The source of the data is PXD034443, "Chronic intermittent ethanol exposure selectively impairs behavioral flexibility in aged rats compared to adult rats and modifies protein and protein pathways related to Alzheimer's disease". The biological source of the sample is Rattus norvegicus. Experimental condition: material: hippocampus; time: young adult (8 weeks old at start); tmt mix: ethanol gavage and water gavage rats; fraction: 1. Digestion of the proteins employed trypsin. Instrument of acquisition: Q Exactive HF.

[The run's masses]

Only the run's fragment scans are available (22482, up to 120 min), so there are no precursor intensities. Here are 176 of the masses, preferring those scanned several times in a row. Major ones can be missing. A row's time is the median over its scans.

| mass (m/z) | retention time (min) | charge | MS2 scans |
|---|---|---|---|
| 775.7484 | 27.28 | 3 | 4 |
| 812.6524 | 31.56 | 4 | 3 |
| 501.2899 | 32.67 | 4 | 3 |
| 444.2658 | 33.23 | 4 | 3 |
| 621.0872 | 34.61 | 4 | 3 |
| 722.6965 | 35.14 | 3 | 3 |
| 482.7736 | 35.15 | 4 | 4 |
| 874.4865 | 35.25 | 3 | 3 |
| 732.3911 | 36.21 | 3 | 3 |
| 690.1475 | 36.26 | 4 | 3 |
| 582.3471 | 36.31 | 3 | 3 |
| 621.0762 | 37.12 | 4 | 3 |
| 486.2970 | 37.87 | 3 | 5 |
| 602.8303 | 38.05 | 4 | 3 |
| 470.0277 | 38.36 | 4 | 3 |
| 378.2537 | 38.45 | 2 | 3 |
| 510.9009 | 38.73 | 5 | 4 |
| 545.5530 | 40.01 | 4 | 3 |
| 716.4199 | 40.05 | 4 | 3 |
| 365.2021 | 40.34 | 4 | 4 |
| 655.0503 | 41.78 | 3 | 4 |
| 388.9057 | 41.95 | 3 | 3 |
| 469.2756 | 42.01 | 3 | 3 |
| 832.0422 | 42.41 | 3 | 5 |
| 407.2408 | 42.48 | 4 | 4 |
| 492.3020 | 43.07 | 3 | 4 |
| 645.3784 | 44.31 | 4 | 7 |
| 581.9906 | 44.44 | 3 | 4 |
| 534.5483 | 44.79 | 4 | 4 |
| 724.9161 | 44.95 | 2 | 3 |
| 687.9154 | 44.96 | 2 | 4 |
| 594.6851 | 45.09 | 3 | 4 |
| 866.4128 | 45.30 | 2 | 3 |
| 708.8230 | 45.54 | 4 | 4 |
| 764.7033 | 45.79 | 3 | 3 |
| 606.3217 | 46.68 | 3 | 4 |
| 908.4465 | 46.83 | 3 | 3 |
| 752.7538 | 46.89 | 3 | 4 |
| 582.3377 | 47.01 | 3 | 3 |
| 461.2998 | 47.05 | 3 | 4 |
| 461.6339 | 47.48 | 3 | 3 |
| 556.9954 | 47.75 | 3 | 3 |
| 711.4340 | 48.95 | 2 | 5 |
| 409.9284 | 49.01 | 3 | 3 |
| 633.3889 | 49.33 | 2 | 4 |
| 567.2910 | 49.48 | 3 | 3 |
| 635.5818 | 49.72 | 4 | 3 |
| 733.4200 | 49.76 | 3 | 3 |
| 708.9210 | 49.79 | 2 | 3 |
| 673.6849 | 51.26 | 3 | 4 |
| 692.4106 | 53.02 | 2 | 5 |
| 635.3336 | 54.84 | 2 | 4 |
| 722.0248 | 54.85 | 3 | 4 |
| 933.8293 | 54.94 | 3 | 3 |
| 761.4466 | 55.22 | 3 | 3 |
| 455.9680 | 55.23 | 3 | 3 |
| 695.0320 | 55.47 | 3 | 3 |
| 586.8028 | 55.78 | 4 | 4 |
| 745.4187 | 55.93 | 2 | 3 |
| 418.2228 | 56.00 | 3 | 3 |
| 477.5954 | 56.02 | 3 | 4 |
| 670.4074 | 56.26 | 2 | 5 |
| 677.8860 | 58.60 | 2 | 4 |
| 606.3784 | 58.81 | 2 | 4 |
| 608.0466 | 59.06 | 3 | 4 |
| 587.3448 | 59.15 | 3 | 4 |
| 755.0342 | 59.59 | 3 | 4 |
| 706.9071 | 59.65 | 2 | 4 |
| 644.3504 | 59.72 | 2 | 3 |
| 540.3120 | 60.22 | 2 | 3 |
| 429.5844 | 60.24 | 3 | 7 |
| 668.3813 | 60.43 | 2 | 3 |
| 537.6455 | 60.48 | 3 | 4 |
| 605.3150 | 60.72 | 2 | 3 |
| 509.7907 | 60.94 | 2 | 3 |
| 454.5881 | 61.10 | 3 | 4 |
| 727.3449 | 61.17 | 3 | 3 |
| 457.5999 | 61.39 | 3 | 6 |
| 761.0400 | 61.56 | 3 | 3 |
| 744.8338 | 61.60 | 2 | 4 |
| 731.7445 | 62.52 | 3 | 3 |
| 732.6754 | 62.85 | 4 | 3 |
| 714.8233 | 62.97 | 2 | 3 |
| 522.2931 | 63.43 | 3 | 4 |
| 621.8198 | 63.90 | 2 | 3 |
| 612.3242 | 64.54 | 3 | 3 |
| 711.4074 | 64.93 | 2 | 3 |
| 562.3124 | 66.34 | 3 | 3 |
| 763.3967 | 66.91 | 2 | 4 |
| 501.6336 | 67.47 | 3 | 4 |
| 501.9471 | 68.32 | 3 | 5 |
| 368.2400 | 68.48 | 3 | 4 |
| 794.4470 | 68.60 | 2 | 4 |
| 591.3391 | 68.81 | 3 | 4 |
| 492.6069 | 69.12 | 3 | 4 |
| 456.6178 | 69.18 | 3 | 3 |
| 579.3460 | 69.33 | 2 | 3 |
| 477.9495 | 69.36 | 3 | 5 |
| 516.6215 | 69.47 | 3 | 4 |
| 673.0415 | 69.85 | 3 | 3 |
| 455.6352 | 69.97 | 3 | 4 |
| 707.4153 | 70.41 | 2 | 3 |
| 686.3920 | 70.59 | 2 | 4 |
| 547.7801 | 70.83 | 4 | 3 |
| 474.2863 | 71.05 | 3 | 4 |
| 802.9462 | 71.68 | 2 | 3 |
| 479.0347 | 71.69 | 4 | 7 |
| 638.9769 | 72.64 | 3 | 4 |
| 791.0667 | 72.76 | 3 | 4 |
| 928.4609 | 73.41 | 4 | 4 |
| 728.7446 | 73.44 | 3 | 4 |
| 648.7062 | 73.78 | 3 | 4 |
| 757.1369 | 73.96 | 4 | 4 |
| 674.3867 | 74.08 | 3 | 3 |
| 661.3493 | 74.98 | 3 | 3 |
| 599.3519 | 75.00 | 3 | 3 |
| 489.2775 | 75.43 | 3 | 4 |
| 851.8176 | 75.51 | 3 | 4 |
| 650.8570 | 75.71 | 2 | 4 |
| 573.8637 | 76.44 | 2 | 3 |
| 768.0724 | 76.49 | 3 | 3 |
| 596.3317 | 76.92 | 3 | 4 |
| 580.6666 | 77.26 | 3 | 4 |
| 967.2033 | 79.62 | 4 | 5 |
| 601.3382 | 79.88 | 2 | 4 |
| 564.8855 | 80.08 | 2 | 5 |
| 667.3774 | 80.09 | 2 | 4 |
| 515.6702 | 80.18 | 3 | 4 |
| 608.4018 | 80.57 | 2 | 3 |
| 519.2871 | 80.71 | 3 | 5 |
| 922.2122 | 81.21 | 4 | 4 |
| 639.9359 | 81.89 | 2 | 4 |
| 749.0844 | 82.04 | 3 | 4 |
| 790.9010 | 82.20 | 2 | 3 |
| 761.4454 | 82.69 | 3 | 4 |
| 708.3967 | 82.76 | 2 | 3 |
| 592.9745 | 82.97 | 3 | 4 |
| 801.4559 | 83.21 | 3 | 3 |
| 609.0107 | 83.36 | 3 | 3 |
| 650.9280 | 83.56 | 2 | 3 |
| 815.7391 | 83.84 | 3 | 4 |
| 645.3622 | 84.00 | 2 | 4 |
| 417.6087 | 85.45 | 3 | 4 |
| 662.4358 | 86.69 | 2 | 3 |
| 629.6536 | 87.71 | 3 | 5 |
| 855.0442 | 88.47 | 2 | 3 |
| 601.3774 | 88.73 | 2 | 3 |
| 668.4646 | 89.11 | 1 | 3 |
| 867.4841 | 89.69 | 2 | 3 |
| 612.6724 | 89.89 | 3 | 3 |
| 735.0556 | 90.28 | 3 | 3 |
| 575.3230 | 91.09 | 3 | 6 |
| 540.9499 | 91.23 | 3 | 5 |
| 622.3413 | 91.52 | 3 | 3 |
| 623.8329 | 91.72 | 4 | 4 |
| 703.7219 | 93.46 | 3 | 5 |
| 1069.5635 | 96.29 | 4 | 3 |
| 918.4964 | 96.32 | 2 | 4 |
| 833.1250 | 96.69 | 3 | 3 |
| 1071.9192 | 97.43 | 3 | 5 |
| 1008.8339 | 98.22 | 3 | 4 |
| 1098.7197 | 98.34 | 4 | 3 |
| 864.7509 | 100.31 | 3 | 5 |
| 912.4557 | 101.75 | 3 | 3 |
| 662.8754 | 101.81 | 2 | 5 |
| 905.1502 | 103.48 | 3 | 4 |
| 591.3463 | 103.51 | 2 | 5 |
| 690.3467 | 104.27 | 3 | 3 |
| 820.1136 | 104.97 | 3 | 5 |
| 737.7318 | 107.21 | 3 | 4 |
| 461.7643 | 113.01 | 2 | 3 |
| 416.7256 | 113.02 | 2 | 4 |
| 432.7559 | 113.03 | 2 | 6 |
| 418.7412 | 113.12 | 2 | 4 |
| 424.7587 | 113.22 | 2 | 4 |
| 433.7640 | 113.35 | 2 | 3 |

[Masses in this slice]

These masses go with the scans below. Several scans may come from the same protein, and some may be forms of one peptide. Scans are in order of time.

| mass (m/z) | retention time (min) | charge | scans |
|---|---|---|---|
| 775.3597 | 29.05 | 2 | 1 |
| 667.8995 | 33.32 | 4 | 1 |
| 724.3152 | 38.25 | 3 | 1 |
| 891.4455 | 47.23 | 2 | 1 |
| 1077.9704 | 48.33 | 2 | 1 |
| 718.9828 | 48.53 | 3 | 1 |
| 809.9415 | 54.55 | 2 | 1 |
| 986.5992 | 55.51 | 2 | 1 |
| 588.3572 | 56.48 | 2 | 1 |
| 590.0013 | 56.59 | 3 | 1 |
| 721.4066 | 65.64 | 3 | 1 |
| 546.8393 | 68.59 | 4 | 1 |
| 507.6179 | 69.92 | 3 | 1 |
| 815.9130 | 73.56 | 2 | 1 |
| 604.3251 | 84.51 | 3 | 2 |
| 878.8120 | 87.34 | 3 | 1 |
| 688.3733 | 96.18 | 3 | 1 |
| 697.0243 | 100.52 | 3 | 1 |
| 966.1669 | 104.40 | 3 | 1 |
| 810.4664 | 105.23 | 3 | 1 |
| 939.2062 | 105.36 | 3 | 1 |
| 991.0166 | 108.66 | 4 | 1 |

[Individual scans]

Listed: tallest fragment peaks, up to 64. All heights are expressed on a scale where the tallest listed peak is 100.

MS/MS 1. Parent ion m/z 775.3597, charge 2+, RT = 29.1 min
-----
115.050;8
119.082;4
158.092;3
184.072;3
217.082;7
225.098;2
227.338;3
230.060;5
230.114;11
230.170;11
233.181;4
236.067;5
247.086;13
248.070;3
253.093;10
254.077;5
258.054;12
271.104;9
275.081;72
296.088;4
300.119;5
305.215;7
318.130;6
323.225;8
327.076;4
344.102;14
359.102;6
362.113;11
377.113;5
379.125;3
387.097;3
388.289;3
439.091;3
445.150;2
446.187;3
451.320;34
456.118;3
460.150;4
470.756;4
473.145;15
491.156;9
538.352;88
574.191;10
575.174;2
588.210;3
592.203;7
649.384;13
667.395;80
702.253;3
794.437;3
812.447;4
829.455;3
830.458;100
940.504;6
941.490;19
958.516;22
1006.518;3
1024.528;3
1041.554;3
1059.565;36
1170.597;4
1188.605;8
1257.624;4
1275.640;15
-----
Interpretation: NC(+57.02)SETQYESK(+304.21), 0.99
Peak labels: 217.082 (internal SE); 230.060 (internal C(+57.02)S-H2O); 230.114 (internal TQ); 247.086 (a(2)); 248.070 (internal C(+57.02)S); 258.054 (b(2)-NH3); 275.081 (b(2)); 300.119 (internal SET-H2O); 305.215 (cleaved tag); 318.130 (internal SET); 344.102 (b(3)-H2O); 359.102 (internal C(+57.02)SE-H2O); 362.113 (b(3)); 377.113 (internal C(+57.02)SE); 446.187 (internal SETQ); 451.320 (y(1)); 470.756 (y(5)-H2O++); 473.145 (b(4)-H2O); 491.156 (b(4)); 538.352 (y(2)); 574.191 (b(5)-H2O); 575.174 (b(5)-NH3); 592.203 (b(5)); 649.384 (y(3)-H2O); 667.395 (y(3)); 702.253 (b(6)-H2O); 812.447 (y(4)-H2O); 830.458 (y(4)); 940.504 (y(5)-H2O); 941.490 (y(5)-NH3); 958.516 (y(5)); 1041.554 (y(6)-H2O); 1059.565 (y(6)); 1170.597 (y(7)-H2O); 1188.605 (y(7)); 1257.624 (y(8)-H2O); 1275.640 (y(8))

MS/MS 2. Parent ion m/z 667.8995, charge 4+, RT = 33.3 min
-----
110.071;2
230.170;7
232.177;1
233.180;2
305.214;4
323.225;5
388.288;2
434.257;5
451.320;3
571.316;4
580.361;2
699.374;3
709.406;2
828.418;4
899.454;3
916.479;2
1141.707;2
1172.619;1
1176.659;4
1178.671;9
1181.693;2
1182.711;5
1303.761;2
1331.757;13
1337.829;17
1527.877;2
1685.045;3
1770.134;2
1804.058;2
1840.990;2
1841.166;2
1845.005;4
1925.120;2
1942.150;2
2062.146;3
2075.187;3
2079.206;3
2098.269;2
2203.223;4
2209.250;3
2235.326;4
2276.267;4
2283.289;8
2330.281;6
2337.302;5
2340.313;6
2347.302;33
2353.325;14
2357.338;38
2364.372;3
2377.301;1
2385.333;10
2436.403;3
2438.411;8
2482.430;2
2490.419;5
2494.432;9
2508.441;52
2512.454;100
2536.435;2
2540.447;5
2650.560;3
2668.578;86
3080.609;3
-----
Interpretation: (+304.21)-EHQEAK(+304.21)PVK(+304.21)EEK(+304.21), 0.90
Peak labels: 110.071 (immonium H); 305.214 (cleaved tag); 434.257 (b(1)); 451.320 (y(1)); 571.316 (b(2)); 580.361 (y(2)); 699.374 (b(3)); 709.406 (y(3)); 828.418 (b(4)); 899.454 (b(5)); 1141.707 (y(4)); 1303.761 (a(6)); 1331.757 (b(6)); 1337.829 (y(6)); 1527.877 (b(8)); 1770.134 (y(7)); 1841.166 (y(8)); 2098.269 (y(10)); 2235.326 (y(11)); 2668.578 (precursor)

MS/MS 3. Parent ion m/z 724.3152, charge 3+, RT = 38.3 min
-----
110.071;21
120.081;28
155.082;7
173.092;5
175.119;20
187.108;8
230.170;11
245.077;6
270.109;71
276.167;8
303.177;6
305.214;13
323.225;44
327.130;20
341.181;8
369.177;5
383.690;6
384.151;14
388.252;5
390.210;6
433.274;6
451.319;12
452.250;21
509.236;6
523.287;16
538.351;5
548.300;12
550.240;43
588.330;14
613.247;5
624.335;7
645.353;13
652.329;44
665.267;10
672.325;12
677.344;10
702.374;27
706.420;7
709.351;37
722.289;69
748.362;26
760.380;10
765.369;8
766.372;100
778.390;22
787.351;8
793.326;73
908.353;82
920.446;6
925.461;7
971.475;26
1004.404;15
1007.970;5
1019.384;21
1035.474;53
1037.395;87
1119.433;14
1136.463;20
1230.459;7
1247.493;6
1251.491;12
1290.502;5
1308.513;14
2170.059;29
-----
Interpretation: (+304.21)-M(+15.99)AEGGPGDVEDAGDC(+57.02)SGAR, 0.99
Peak labels: 155.082 (internal GP); 175.119 (y(1)); 245.077 (internal ED); 270.109 (internal PGD); 303.177 (y(3)); 305.214 (cleaved tag); 327.130 (internal GPGD); 369.177 (internal PGDV); 390.210 (y(4)); 452.250 (b(1)); 523.287 (b(2)); 550.240 (y(5)); 588.330 (b(3)-CH4SO); 613.247 (internal PGDVED); 624.335 (a(3)); 645.353 (b(4)-CH4SO); 652.329 (b(3)); 665.267 (y(6)); 702.374 (b(5)-CH4SO); 709.351 (b(4)); 722.289 (y(7)); 748.362 (b(5)-H2O); 766.372 (b(5)); 793.326 (y(8)); 908.353 (y(9)); 920.446 (b(7)); 971.475 (b(8)-CH4SO); 1019.384 (y(10)-H2O); 1035.474 (b(8)); 1037.395 (y(10)); 1119.433 (y(11)-NH3); 1136.463 (y(11)); 1251.491 (y(12)); 1290.502 (y(13)-H2O); 1308.513 (y(13))

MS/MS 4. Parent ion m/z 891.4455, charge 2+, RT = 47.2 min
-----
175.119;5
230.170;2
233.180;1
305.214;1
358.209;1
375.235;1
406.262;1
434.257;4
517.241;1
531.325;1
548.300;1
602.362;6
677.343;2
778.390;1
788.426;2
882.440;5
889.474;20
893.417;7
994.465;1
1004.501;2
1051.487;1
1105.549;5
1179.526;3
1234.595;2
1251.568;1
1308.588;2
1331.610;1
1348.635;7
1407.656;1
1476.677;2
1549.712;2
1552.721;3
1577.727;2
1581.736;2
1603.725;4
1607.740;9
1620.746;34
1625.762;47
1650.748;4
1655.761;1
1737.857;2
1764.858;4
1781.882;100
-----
Interpretation: (+304.21)-ENETDTGEAGVSLR, 0.99
Peak labels: 175.119 (y(1)); 305.214 (cleaved tag); 358.209 (y(3)-NH3); 375.235 (y(3)); 406.262 (a(1)); 434.257 (b(1)); 531.325 (y(5)); 548.300 (b(2)); 602.362 (y(6)); 677.343 (b(3)); 778.390 (b(4)); 788.426 (y(8)); 882.440 (precursor-H2O++); 889.474 (y(9)); 893.417 (b(5)); 994.465 (b(6)); 1004.501 (y(10)); 1051.487 (b(7)); 1105.549 (y(11)); 1234.595 (y(12)); 1251.568 (b(9)); 1308.588 (b(10)); 1331.610 (y(13)-NH3); 1348.635 (y(13)); 1407.656 (b(11)); 1476.677 (b(12)-H2O); 1781.882 (precursor)

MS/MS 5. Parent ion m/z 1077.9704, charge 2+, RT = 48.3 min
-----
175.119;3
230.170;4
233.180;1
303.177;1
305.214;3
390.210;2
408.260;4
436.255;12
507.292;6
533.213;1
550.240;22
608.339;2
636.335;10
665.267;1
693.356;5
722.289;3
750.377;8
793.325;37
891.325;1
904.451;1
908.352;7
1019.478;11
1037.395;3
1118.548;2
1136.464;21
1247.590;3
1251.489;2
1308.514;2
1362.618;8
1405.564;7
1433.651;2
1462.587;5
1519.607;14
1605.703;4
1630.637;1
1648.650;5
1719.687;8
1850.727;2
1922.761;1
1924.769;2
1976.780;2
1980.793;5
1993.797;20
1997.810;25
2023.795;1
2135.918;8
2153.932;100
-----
Relative to scan 3, this peptide measures about 16.00 Da lighter. Recurring here: scan 3's y(6), y(7), y(8), y(9), y(10), y(11), y(12) and y(13). Moved by the same mass: that scan's b(1) to 436.255, b(2) to 507.292, b(3) to 636.335, b(4) to 693.356, b(5) to 750.377.
Interpretation: (+304.21)-MAEGGPGDVEDAGDC(+57.02)SGAR, 0.99
Peak labels: 175.119 (y(1)); 303.177 (y(3)); 305.214 (cleaved tag); 390.210 (y(4)); 408.260 (a(1)); 436.255 (b(1)); 507.292 (b(2)); 533.213 (y(5)-NH3); 550.240 (y(5)); 608.339 (a(3)); 636.335 (b(3)); 665.267 (y(6)); 693.356 (b(4)); 722.289 (y(7)); 750.377 (b(5)); 793.325 (y(8)); 891.325 (y(9)-NH3); 904.451 (b(7)); 908.352 (y(9)); 1019.478 (b(8)); 1037.395 (y(10)); 1118.548 (b(9)); 1136.464 (y(11)); 1247.590 (b(10)); 1251.489 (y(12)); 1308.514 (y(13)); 1362.618 (b(11)); 1405.564 (y(14)); 1433.651 (b(12)); 1462.587 (y(15)); 1519.607 (y(16)); 1605.703 (b(14)); 1630.637 (y(17)-H2O); 1648.650 (y(17)); 1719.687 (y(18))

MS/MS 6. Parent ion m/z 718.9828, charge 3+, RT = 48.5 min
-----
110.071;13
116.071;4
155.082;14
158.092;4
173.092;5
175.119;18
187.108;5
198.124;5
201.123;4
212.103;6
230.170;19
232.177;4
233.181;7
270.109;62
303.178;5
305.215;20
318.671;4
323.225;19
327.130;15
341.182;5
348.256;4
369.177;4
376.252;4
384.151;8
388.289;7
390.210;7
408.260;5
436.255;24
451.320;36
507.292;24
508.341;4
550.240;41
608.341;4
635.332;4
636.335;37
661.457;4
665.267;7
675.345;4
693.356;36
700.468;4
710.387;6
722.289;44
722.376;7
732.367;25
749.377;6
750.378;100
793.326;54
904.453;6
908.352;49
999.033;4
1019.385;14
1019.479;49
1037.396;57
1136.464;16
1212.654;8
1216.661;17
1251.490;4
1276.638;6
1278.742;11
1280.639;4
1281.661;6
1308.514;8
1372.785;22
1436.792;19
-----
The same neutral mass as scan 5, at another charge and at about the same time. Shared peaks include scan 5's y(6), y(7), y(8), y(9), y(10), y(11), y(12) and y(13).
Interpretation: (+304.21)-MAEGGPGDVEDAGDC(+57.02)SGAR, 0.99
Peak labels: 155.082 (internal GP); 158.092 (y(1)-NH3); 175.119 (y(1)); 212.103 (internal GGP); 270.109 (internal PGD); 303.178 (y(3)); 305.215 (cleaved tag); 327.130 (internal GPGD); 369.177 (internal PGDV); 390.210 (y(4)); 408.260 (a(1)); 436.255 (b(1)); 507.292 (b(2)); 550.240 (y(5)); 608.341 (a(3)); 636.335 (b(3)); 665.267 (y(6)); 675.345 (b(4)-H2O); 693.356 (b(4)); 722.289 (y(7)); 732.367 (b(5)-H2O); 750.378 (b(5)); 793.326 (y(8)); 904.453 (b(7)); 908.352 (y(9)); 1019.385 (y(10)-H2O); 1019.479 (b(8)); 1037.396 (y(10)); 1136.464 (y(11)); 1251.490 (y(12)); 1308.514 (y(13))

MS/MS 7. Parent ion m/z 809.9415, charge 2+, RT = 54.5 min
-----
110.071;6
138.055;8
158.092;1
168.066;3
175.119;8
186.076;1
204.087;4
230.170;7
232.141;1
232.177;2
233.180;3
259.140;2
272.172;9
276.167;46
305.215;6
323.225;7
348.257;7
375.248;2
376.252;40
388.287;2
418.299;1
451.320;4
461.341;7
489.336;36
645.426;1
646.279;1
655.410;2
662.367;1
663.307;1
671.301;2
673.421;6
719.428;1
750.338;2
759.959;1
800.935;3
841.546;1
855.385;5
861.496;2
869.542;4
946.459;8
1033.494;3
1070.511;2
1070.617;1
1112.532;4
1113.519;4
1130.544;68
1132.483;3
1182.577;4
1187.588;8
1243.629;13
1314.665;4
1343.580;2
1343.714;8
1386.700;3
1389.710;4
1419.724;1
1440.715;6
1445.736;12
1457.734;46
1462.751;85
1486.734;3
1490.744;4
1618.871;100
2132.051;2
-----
Interpretation: (+304.21)-AIPSPVSNSADTR, 0.99
Peak labels: 158.092 (y(1)-NH3); 175.119 (y(1)); 259.140 (y(2)-NH3); 276.167 (y(2)); 305.215 (cleaved tag); 348.257 (a(1)); 376.252 (b(1)); 461.341 (a(2)); 489.336 (b(2)); 645.426 (a(4)); 646.279 (y(6)-NH3); 655.410 (b(4)-H2O); 663.307 (y(6)); 673.421 (b(4)); 750.338 (y(7)); 800.935 (precursor-H2O++); 841.546 (a(6)); 869.542 (b(6)); 946.459 (y(9)); 1033.494 (y(10)); 1070.617 (b(8)); 1112.532 (y(11)-H2O); 1113.519 (y(11)-NH3); 1130.544 (y(11)); 1243.629 (y(12)); 1343.714 (b(11)); 1618.871 (precursor)

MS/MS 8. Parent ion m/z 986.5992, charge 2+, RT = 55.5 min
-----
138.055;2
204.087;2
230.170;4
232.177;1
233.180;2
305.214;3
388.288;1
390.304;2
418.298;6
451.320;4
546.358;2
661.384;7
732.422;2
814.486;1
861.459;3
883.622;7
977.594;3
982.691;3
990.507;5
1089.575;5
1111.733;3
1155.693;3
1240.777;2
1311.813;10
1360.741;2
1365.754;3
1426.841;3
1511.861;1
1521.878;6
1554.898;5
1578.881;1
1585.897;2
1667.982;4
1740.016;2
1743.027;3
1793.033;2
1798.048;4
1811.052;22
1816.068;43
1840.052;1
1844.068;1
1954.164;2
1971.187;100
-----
Interpretation: (+304.21)-LQDAEEVK(+304.21)K(+304.21), 0.99
Peak labels: 305.214 (cleaved tag); 390.304 (a(1)); 418.298 (b(1)); 451.320 (y(1)); 546.358 (b(2)); 661.384 (b(3)); 732.422 (b(4)); 861.459 (b(5)); 883.622 (y(2)); 977.594 (precursor-H2O++); 982.691 (y(3)); 990.507 (b(6)); 1089.575 (b(7)); 1111.733 (y(4)); 1240.777 (y(5)); 1311.813 (y(6)); 1426.841 (y(7)); 1521.878 (b(8)); 1554.898 (y(8))

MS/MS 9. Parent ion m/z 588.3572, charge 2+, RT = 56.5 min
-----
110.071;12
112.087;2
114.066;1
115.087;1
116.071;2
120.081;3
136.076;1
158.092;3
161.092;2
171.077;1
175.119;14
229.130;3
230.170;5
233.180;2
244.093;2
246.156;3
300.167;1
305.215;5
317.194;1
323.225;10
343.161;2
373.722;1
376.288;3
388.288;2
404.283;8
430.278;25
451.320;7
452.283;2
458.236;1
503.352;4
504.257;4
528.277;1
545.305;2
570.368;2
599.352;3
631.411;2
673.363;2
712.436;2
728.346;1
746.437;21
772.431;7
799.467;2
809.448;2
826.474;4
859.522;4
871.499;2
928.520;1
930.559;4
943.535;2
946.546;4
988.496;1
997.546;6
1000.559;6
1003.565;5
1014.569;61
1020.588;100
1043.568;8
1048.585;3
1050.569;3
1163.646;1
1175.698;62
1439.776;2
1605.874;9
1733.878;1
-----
Interpretation: (+304.21)-VVQDLAAR, 0.99
Peak labels: 112.087 (immonium R-NH3); 158.092 (y(1)-NH3); 175.119 (y(1)); 229.130 (y(2)-NH3); 246.156 (y(2)); 300.167 (y(3)-NH3); 305.215 (cleaved tag); 317.194 (y(3)); 343.161 (internal VQD); 376.288 (a(1)); 404.283 (b(1)); 430.278 (y(4)); 503.352 (b(2)); 528.277 (y(5)-NH3); 545.305 (y(5)); 631.411 (b(3)); 673.363 (y(6)); 746.437 (b(4)); 772.431 (y(7)); 859.522 (b(5)); 930.559 (b(6))

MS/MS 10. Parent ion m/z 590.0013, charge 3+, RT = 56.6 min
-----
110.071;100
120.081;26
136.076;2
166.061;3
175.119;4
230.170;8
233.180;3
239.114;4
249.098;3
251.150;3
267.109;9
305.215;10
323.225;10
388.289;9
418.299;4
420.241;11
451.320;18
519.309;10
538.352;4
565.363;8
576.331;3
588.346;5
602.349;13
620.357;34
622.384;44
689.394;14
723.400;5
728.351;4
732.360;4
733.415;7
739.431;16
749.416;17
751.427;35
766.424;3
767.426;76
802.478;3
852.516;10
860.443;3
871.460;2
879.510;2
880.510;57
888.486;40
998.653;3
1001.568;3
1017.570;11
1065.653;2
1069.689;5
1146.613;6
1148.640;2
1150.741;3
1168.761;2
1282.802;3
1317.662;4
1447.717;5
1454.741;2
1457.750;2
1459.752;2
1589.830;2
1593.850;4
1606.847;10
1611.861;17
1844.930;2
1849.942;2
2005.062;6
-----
Interpretation: (+304.21)-DVTFIHEGNK(+304.21), 0.99
Peak labels: 110.071 (immonium H); 120.081 (immonium F); 239.114 (internal HE-CO); 249.098 (internal HE-H2O); 251.150 (internal IH); 267.109 (internal HE); 305.215 (cleaved tag); 420.241 (b(1)); 451.320 (y(1)); 519.309 (b(2)); 565.363 (y(2)); 602.349 (b(3)-H2O); 620.357 (b(3)); 622.384 (y(3)); 733.415 (y(4)-H2O); 739.431 (a(4)); 749.416 (b(4)-H2O); 751.427 (y(4)); 767.426 (b(4)); 852.516 (a(5)); 871.460 (y(5)-NH3); 880.510 (b(5)); 888.486 (y(5)); 1001.568 (y(6)); 1017.570 (b(6)); 1146.613 (b(7)); 1148.640 (y(7))

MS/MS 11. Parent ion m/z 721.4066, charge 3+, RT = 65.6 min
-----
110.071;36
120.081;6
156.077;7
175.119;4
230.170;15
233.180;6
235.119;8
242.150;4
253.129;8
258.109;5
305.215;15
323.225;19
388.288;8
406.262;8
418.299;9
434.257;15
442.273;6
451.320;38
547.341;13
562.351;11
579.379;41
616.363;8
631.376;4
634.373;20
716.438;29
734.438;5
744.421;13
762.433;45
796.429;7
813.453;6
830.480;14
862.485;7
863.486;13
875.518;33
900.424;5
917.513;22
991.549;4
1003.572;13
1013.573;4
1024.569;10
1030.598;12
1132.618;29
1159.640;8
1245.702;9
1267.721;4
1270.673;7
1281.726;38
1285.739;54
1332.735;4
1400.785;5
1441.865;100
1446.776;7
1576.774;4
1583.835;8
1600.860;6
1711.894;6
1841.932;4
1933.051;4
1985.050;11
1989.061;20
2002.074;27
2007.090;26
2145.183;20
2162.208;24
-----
Interpretation: (+304.21)-ELSQLQELSNHQK(+304.21), 0.99
Peak labels: 110.071 (immonium H); 242.150 (internal QL); 258.109 (internal QE); 305.215 (cleaved tag); 406.262 (a(1)); 434.257 (b(1)); 451.320 (y(1)); 547.341 (b(2)); 562.351 (y(2)-NH3); 579.379 (y(2)); 616.363 (b(3)-H2O); 634.373 (b(3)); 716.438 (y(3)); 734.438 (a(4)); 744.421 (b(4)-H2O); 762.433 (b(4)); 813.453 (y(4)-NH3); 830.480 (y(4)); 875.518 (b(5)); 917.513 (y(5)); 1003.572 (b(6)); 1013.573 (y(6)-NH3); 1030.598 (y(6)); 1132.618 (b(7)); 1159.640 (y(7)); 1245.702 (b(8)); 1270.673 (y(8)-NH3); 1332.735 (b(9)); 1400.785 (y(9)); 1446.776 (b(10)); 1583.835 (b(11)); 1711.894 (b(12)); 2162.208 (precursor)

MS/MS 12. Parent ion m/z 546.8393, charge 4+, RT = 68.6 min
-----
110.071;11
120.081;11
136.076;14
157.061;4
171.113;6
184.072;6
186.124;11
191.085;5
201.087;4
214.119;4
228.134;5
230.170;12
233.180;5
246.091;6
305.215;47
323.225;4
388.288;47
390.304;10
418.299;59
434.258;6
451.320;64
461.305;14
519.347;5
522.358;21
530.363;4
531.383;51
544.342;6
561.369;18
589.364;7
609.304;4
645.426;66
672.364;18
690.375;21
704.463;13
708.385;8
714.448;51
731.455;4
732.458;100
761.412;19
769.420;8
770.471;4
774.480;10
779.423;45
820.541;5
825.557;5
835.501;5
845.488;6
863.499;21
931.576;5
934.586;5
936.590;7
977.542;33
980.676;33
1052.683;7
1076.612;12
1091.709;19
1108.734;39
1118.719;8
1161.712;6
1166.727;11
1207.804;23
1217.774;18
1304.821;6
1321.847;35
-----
Interpretation: (+304.21)-LINSMNVQK(+304.21)PK(+304.21), 0.99
Peak labels: 186.124 (internal NV-CO); 214.119 (internal NV); 228.134 (internal IN); 246.091 (internal MN); 305.215 (cleaved tag); 390.304 (a(1)); 418.299 (b(1)); 451.320 (y(1)); 530.363 (y(2)-H2O); 531.383 (b(2)); 561.369 (internal QK(+304.21)); 645.426 (b(3)); 704.463 (a(4)); 714.448 (b(4)-H2O); 732.458 (b(4)); 770.471 (y(8)++); 774.480 (internal NVQK(+304.21)); 835.501 (a(5)); 845.488 (b(5)-H2O); 863.499 (b(5)); 977.542 (b(6)); 980.676 (y(3)); 1076.612 (b(7)); 1091.709 (y(4)-NH3); 1108.734 (y(4)); 1207.804 (y(5)); 1304.821 (y(6)-NH3); 1321.847 (y(6))

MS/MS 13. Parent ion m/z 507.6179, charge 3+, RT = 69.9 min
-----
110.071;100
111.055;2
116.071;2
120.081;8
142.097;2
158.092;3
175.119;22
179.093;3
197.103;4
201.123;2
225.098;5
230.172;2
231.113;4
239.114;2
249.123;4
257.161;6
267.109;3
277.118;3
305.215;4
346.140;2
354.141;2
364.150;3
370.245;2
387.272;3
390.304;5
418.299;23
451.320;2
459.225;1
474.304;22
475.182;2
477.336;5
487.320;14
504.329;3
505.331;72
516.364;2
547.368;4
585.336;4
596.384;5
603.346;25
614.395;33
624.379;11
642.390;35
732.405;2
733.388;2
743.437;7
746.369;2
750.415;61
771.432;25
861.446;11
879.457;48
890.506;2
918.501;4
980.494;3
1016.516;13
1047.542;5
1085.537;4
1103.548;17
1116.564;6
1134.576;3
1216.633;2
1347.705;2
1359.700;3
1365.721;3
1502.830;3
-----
Interpretation: (+304.21)-LSHEFESLVR, 0.99
Peak labels: 110.071 (immonium H); 120.081 (immonium F); 158.092 (y(1)-NH3); 175.119 (y(1)); 197.103 (internal SH-CO); 201.123 (internal SL); 225.098 (internal SH); 239.114 (internal HE-CO); 249.123 (internal EF-CO); 257.161 (y(2)-NH3); 267.109 (internal HE); 277.118 (internal EF); 305.215 (cleaved tag); 346.140 (internal FES-H2O); 354.141 (internal SHE); 364.150 (internal FES); 370.245 (y(3)-NH3); 387.272 (y(3)); 390.304 (a(1)); 418.299 (b(1)); 474.304 (y(4)); 477.336 (a(2)); 487.320 (b(2)-H2O); 505.331 (b(2)); 585.336 (y(5)-H2O); 603.346 (y(5)); 614.395 (a(3)); 624.379 (b(3)-H2O); 642.390 (b(3)); 732.405 (y(6)-H2O); 733.388 (y(6)-NH3); 743.437 (a(4)); 750.415 (y(6)); 771.432 (b(4)); 861.446 (y(7)-H2O); 879.457 (y(7)); 890.506 (a(5)); 918.501 (b(5)); 1016.516 (y(8)); 1047.542 (b(6)); 1085.537 (y(9)-H2O); 1103.548 (y(9)); 1116.564 (b(7)-H2O); 1134.576 (b(7))

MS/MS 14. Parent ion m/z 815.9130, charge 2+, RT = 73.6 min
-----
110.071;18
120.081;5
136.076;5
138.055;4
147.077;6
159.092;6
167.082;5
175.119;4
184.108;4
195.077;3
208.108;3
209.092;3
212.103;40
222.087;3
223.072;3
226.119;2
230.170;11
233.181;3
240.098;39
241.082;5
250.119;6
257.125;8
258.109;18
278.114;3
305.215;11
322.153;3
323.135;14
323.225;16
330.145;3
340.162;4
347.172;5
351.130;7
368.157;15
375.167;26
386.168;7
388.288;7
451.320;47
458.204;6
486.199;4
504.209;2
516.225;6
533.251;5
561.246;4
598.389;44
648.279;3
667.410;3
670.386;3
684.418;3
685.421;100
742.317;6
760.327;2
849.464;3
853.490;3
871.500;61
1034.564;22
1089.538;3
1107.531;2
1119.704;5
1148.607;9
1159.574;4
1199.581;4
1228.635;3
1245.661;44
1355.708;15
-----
Interpretation: unassigned

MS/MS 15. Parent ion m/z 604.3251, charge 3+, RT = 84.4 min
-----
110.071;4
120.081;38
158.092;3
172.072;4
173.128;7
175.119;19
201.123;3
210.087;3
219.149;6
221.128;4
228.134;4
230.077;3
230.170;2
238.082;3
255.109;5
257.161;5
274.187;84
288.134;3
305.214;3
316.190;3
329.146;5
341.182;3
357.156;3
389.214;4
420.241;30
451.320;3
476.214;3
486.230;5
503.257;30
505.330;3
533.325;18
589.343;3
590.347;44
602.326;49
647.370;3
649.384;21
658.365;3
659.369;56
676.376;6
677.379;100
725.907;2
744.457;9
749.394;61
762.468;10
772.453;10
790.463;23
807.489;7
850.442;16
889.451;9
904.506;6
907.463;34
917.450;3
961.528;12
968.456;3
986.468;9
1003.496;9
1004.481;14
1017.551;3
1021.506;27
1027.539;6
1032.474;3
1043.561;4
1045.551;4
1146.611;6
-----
Interpretation: (+304.21)-DLGSLNGTFVNDVR, 0.99
Peak labels: 120.081 (immonium F); 158.092 (y(1)-NH3); 172.072 (internal NG); 173.128 (internal SL-CO); 175.119 (y(1)); 201.123 (internal SL); 228.134 (internal LN); 230.077 (internal ND); 257.161 (y(2)-NH3); 274.187 (y(2)); 305.214 (cleaved tag); 329.146 (internal VND); 389.214 (y(3)); 420.241 (b(1)); 476.214 (internal FVND); 486.230 (y(4)-NH3); 503.257 (y(4)); 505.330 (a(2)); 533.325 (b(2)); 590.347 (b(3)); 602.326 (y(5)); 649.384 (a(4)); 659.369 (b(4)-H2O); 677.379 (b(4)); 749.394 (y(6)); 762.468 (a(5)); 772.453 (b(5)-H2O); 790.463 (b(5)); 850.442 (y(7)); 889.451 (y(8)-H2O); 904.506 (b(6)); 907.463 (y(8)); 961.528 (b(7)); 1003.496 (y(9)-H2O); 1004.481 (y(9)-NH3); 1021.506 (y(9)); 1045.551 (b(8)-NH3)

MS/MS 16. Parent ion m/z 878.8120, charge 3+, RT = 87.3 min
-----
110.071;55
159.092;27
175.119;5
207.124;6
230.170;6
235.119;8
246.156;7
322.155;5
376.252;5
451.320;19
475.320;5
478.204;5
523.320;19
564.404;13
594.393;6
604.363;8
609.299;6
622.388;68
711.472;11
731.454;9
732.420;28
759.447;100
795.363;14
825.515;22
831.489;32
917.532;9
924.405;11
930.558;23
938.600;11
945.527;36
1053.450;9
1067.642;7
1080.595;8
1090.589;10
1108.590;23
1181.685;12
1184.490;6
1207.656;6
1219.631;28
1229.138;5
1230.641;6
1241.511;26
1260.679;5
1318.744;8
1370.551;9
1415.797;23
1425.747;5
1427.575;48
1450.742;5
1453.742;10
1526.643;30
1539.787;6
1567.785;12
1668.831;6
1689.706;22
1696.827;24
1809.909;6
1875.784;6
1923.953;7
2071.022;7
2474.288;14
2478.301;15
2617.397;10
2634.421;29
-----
Interpretation: (+304.21)-GLEQVVC(+57.02)EPHNEINFLK(+304.21), 0.99
Peak labels: 110.071 (immonium H); 451.320 (y(1)); 475.320 (b(2)); 478.204 (internal EPHN); 564.404 (y(2)); 604.363 (b(3)); 711.472 (y(3)); 732.420 (b(4)); 825.515 (y(4)); 831.489 (b(5)); 930.558 (b(6)); 938.600 (y(5)); 1067.642 (y(6)); 1090.589 (b(7)); 1181.685 (y(7)); 1219.631 (b(8)); 1318.744 (y(8)); 1415.797 (y(9)); 1425.747 (a(10)); 1453.742 (b(10)); 1539.787 (a(11)); 1567.785 (b(11)); 1668.831 (a(12)); 1696.827 (b(12)); 1809.909 (b(13)); 1923.953 (b(14)); 2071.022 (b(15)); 2634.421 (precursor)
Looks chimeric with: (+304.21)-AFVHWYVGEGMEEGEFSEAR, charge 3, m/z 878.75; its peaks: 175.119 (y(1)); 246.156 (y(2)); 523.320 (b(2)); 609.299 (y(5)); 622.388 (b(3)); 759.447 (b(4)); 795.363 (y(7)); 924.405 (y(8)); 945.527 (b(5)); 1053.450 (y(9)); 1108.590 (b(6)); 1184.490 (y(10)); 1207.656 (b(7)); 1241.511 (y(11)); 1370.551 (y(12)); 1427.575 (y(13)); 1450.742 (b(10)); 1526.643 (y(14)); 1689.706 (y(15)); 1875.784 (y(16))

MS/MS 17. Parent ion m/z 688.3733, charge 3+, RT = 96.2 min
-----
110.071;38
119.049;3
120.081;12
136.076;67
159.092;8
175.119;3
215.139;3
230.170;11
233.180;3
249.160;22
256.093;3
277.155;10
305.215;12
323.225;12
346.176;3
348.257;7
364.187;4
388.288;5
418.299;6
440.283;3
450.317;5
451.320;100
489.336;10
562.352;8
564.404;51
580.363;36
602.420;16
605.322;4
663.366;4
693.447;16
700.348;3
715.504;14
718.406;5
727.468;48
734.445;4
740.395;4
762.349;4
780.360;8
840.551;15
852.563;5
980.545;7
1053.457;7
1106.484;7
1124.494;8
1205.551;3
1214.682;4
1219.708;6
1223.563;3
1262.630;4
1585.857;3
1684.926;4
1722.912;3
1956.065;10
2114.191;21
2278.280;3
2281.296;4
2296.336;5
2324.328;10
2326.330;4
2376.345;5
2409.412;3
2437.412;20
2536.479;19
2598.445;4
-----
Interpretation: LYSMEGVGTDAVIYLK(+304.21), 0.99
Peak labels: 136.076 (immonium Y); 249.160 (a(2)); 277.155 (b(2)); 305.215 (cleaved tag); 346.176 (b(3)-H2O); 364.187 (b(3)); 451.320 (y(1)); 564.404 (y(2)); 727.468 (y(3)); 762.349 (b(7)-H2O); 780.360 (b(7)); 840.551 (y(4)); 1053.457 (b(10)); 1106.484 (b(11)-H2O); 1124.494 (b(11)); 1205.551 (b(12)-H2O); 1223.563 (b(12))

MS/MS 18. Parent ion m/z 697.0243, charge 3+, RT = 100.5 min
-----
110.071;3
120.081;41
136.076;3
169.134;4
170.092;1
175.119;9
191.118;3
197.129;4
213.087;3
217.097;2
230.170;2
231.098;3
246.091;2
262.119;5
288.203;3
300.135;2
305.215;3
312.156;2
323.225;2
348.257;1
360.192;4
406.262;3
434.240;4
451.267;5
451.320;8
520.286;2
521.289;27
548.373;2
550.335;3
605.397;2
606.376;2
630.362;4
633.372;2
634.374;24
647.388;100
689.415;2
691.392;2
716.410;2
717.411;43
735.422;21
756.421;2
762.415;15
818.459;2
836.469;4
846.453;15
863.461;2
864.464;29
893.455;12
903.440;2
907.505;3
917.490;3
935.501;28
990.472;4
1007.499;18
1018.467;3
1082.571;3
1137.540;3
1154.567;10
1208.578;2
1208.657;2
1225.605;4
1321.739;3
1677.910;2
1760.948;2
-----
Interpretation: (+304.21)-TDLTEAFNMDPVYLR, 0.99
Peak labels: 120.081 (immonium F); 136.076 (immonium Y); 169.134 (internal PV-CO); 175.119 (y(1)); 197.129 (internal PV); 213.087 (internal DP); 231.098 (internal TE); 246.091 (internal NM); 262.119 (internal FN); 288.203 (y(2)); 305.215 (cleaved tag); 312.156 (internal DPV); 360.192 (internal PVY); 406.262 (b(1)); 434.240 (y(3)-NH3); 451.267 (y(3)); 521.289 (b(2)); 550.335 (y(4)); 606.376 (a(3)); 630.362 (y(5)-NH3); 634.374 (b(3)); 647.388 (y(5)); 717.411 (b(4)-H2O); 735.422 (b(4)); 762.415 (y(6)); 836.469 (a(5)); 846.453 (b(5)-H2O); 864.464 (b(5)); 893.455 (y(7)); 907.505 (a(6)); 917.490 (b(6)-H2O); 935.501 (b(6)); 990.472 (y(8)-NH3); 1007.499 (y(8)); 1082.571 (b(7)); 1137.540 (y(9)-NH3); 1154.567 (y(9)); 1208.578 (y(10)-NH3); 1225.605 (y(10))

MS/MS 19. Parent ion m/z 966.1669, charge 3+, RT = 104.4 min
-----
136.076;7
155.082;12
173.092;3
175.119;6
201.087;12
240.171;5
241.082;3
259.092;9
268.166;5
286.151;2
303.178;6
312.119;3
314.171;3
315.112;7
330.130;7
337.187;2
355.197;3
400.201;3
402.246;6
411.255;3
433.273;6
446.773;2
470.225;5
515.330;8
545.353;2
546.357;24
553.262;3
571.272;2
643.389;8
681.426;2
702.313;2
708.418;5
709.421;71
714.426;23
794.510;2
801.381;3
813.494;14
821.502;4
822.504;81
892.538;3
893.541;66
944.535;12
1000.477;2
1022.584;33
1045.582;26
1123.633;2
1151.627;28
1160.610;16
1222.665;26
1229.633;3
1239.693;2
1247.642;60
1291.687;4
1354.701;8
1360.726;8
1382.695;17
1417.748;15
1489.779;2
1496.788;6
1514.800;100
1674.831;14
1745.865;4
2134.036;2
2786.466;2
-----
Interpretation: (+304.21)-GAIYLAEEAC(+57.02)PGISDTMVAQLVQR, 0.99
Peak labels: 136.076 (immonium Y); 155.082 (internal PG); 173.092 (internal AE-CO); 175.119 (y(1)); 201.087 (internal AE); 241.082 (internal EE-H2O); 259.092 (internal EE); 268.166 (internal PGI); 286.151 (y(2)-NH3); 303.178 (y(2)); 312.119 (internal AEE-H2O); 314.171 (internal LAE); 315.112 (internal C(+57.02)PG); 330.130 (internal AEE); 355.197 (internal PGIS); 402.246 (y(3)); 433.273 (b(2)); 470.225 (internal PGISD); 515.330 (y(4)); 546.357 (b(3)); 571.272 (internal PGISDT); 643.389 (y(5)); 681.426 (a(4)); 709.421 (b(4)); 714.426 (y(6)); 794.510 (a(5)); 813.494 (y(7)); 822.504 (b(5)); 893.541 (b(6)); 944.535 (y(8)); 1022.584 (b(7)); 1045.582 (y(9)); 1123.633 (a(8)); 1151.627 (b(8)); 1160.610 (y(10)); 1222.665 (b(9)); 1229.633 (y(11)-H2O); 1247.642 (y(11)); 1354.701 (a(10)); 1360.726 (y(12)); 1382.695 (b(10)); 1417.748 (y(13)); 1496.788 (y(14)-H2O); 1514.800 (y(14)); 1674.831 (y(15)); 1745.865 (y(16))

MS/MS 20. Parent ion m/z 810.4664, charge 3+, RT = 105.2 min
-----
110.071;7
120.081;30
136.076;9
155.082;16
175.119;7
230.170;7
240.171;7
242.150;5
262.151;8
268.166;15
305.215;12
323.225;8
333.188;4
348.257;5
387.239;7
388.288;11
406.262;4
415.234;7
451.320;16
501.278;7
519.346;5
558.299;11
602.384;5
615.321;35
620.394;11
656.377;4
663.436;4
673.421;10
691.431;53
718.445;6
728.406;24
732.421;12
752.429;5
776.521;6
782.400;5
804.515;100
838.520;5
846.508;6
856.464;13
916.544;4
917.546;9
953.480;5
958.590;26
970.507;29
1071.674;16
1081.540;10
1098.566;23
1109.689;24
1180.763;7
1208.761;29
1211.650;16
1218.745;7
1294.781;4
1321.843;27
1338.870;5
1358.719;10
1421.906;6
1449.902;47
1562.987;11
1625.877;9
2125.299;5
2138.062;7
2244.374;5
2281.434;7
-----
Interpretation: (+304.21)-TLTALPGLFLQNQLGGPAASR, 0.99
Peak labels: 120.081 (immonium F); 155.082 (internal PG); 175.119 (y(1)); 242.150 (internal LQ); 262.151 (y(2)); 268.166 (internal LPG); 305.215 (cleaved tag); 333.188 (y(3)); 406.262 (b(1)); 415.234 (internal PGLF); 501.278 (y(5)); 519.346 (b(2)); 558.299 (y(6)); 602.384 (b(3)-H2O); 615.321 (y(7)); 620.394 (b(3)); 656.377 (internal PGLFLQ); 663.436 (a(4)); 673.421 (b(4)-H2O); 691.431 (b(4)); 728.406 (y(8)); 776.521 (a(5)); 804.515 (b(5)); 856.464 (y(9)); 953.480 (y(10)-NH3); 958.590 (b(7)); 970.507 (y(10)); 1071.674 (b(8)); 1081.540 (y(11)-NH3); 1098.566 (y(11)); 1211.650 (y(12)); 1218.745 (b(9)); 1358.719 (y(13)); 1625.877 (y(16))

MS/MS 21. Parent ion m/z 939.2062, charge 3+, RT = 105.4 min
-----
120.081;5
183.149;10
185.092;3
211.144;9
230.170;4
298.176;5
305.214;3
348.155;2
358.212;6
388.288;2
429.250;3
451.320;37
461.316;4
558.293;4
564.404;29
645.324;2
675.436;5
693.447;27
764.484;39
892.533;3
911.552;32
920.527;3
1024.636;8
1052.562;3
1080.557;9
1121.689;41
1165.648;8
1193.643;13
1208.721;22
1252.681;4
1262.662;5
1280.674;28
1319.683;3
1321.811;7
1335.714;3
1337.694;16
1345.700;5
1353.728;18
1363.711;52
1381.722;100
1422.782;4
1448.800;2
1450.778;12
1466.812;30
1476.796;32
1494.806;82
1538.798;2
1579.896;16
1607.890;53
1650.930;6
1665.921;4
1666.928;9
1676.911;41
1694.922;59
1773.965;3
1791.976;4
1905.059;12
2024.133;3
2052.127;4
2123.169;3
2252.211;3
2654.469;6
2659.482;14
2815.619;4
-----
Interpretation: (+304.21)-RPFSQC(+57.02)LSTIISPLFAELK(+304.21), 0.99
Peak labels: 120.081 (immonium F); 183.149 (internal PL-CO); 185.092 (internal SP); 211.144 (internal PL); 298.176 (internal ISP); 305.214 (cleaved tag); 348.155 (internal FAE); 358.212 (internal PLF); 429.250 (internal PLFA); 451.320 (y(1)); 461.316 (b(1)); 558.293 (internal PLFAE); 564.404 (y(2)); 675.436 (y(3)-H2O); 693.447 (y(3)); 764.484 (y(4)); 892.533 (a(5)); 911.552 (y(5)); 920.527 (b(5)); 1024.636 (y(6)); 1052.562 (a(6)); 1080.557 (b(6)); 1121.689 (y(7)); 1165.648 (a(7)); 1193.643 (b(7)); 1208.721 (y(8)); 1252.681 (a(8)); 1262.662 (b(8)-H2O); 1280.674 (b(8)); 1321.811 (y(9)); 1353.728 (a(9)); 1363.711 (b(9)-H2O); 1381.722 (b(9)); 1466.812 (a(10)); 1476.796 (b(10)-H2O); 1494.806 (b(10)); 1579.896 (a(11)); 1607.890 (b(11)); 1666.928 (a(12)); 1676.911 (b(12)-H2O); 1694.922 (b(12)); 1773.965 (b(13)-H2O); 1791.976 (b(13)); 1905.059 (b(14)); 2024.133 (y(15)); 2052.127 (b(15)); 2123.169 (b(16)); 2252.211 (b(17)); 2815.619 (precursor)

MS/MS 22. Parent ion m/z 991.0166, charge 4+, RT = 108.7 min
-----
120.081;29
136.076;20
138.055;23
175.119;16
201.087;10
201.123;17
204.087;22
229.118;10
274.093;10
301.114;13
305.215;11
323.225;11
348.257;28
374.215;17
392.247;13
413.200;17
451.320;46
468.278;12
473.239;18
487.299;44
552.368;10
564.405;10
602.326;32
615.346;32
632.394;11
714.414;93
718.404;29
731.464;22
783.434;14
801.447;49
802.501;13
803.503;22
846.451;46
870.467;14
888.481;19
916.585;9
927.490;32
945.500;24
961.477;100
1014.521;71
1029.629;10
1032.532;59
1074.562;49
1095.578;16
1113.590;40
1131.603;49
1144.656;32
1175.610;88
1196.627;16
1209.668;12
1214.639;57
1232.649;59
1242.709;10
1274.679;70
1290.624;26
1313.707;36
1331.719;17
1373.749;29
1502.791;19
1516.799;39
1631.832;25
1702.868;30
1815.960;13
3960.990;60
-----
Interpretation: (+304.21)-YFVSSGSVTVNADSSVQLLAEEVVTLDMLDLGAAR, 0.99
Peak labels: 120.081 (immonium F); 136.076 (immonium Y); 175.119 (y(1)); 201.087 (internal AE); 201.123 (internal VT); 229.118 (internal EV); 301.114 (internal NAD); 305.215 (cleaved tag); 374.215 (y(4)); 468.278 (b(1)); 487.299 (y(5)); 602.326 (y(6)); 615.346 (b(2)); 714.414 (b(3)); 783.434 (b(4)-H2O); 801.447 (b(4)); 846.451 (y(8)); 870.467 (b(5)-H2O); 888.481 (b(5)); 927.490 (b(6)-H2O); 945.500 (b(6)); 961.477 (y(9)); 1014.521 (b(7)-H2O); 1032.532 (b(7)); 1074.562 (y(10)); 1113.590 (b(8)-H2O); 1131.603 (b(8)); 1175.610 (y(11)); 1214.639 (b(9)-H2O); 1232.649 (b(9)); 1274.679 (y(12)); 1313.707 (b(10)-H2O); 1331.719 (b(10)); 1373.749 (y(13)); 1502.791 (y(14)); 1516.799 (b(12)); 1631.832 (b(13)); 1702.868 (y(16)); 1815.960 (y(17))

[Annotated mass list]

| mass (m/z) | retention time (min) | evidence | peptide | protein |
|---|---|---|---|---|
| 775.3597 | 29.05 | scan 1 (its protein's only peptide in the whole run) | NC(+57.02)SETQYESK(+304.21) | Ywhag (rests on one peptide) |
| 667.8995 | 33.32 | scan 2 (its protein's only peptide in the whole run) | (+304.21)-EHQEAK(+304.21)PVK(+304.21)EEK(+304.21) | Rbbp6 (rests on one peptide) |
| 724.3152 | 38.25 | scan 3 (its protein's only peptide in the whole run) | (+304.21)-M(+15.99)AEGGPGDVEDAGDC(+57.02)SGAR | Armcx3 (rests on one peptide) |
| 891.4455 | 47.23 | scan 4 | (+304.21)-ENETDTGEAGVSLR | Cep170 |
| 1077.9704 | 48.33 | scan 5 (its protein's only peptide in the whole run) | (+304.21)-MAEGGPGDVEDAGDC(+57.02)SGAR | Armcx3 (rests on one peptide) |
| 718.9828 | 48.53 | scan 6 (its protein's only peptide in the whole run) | (+304.21)-MAEGGPGDVEDAGDC(+57.02)SGAR | Armcx3 (rests on one peptide) |
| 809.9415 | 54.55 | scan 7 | (+304.21)-AIPSPVSNSADTR | Lamb2 |
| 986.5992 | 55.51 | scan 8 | (+304.21)-LQDAEEVK(+304.21)K(+304.21) | Kif5c |
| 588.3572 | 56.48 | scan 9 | (+304.21)-VVQDLAAR | Lamb2 |
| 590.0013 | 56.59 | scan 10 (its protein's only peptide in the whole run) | (+304.21)-DVTFIHEGNK(+304.21) | Rapgef5 (rests on one peptide) |
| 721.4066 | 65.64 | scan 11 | (+304.21)-ELSQLQELSNHQK(+304.21) | Kif5c |
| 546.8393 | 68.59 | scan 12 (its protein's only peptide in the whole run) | (+304.21)-LINSMNVQK(+304.21)PK(+304.21) | Sphkap (rests on one peptide) |
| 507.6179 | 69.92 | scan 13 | (+304.21)-LSHEFESLVR | Ddc |
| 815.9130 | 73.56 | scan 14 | unknown | - |
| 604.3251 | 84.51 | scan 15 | (+304.21)-DLGSLNGTFVNDVR | Cep170 |
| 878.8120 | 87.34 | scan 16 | (+304.21)-GLEQVVC(+57.02)EPHNEINFLK(+304.21) | Itga6 |
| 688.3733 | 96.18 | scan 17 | LYSMEGVGTDAVIYLK(+304.21) | Pdk3 |
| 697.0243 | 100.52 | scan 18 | (+304.21)-TDLTEAFNMDPVYLR | Ddc |
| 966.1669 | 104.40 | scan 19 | (+304.21)-GAIYLAEEAC(+57.02)PGISDTMVAQLVQR | Stk24 |
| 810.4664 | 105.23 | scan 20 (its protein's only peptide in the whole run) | (+304.21)-TLTALPGLFLQNQLGGPAASR | Ap4e1 (rests on one peptide) |
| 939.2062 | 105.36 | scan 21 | (+304.21)-RPFSQC(+57.02)LSTIISPLFAELK(+304.21) | Stk24 |
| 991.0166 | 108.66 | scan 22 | (+304.21)-YFVSSGSVTVNADSSVQLLAEEVVTLDMLDLGAAR | Atp5f1d |

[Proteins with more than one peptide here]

- Scans 4 and 15: 2 peptides of Centrosomal protein 170 (Cep170, A0A0G2K315). These scans cover residues 59-72 and 670-683 of its 1650 residues.
- Scans 7 and 9: 2 peptides of Laminin subunit beta-2 (Lamb2, P15800). These scans cover residues 1203-1210 and 1356-1368 of its 1801 residues.
- Scans 8 and 11: 2 peptides of Kinesin heavy chain isoform 5C (Kif5c, P56536). These scans cover residues 531-543 and 692-700 of its 955 residues.
- Scans 13 and 18: 2 peptides of Aromatic-L-amino-acid decarboxylase (Ddc, P14173). These scans cover residues 320-334 and 384-393 of its 480 residues.
- Scans 19 and 21: 2 peptides of Serine/threonine-protein kinase 24 (Stk24, B0LT89). These scans cover residues 358-376 and 394-417 of its 431 residues.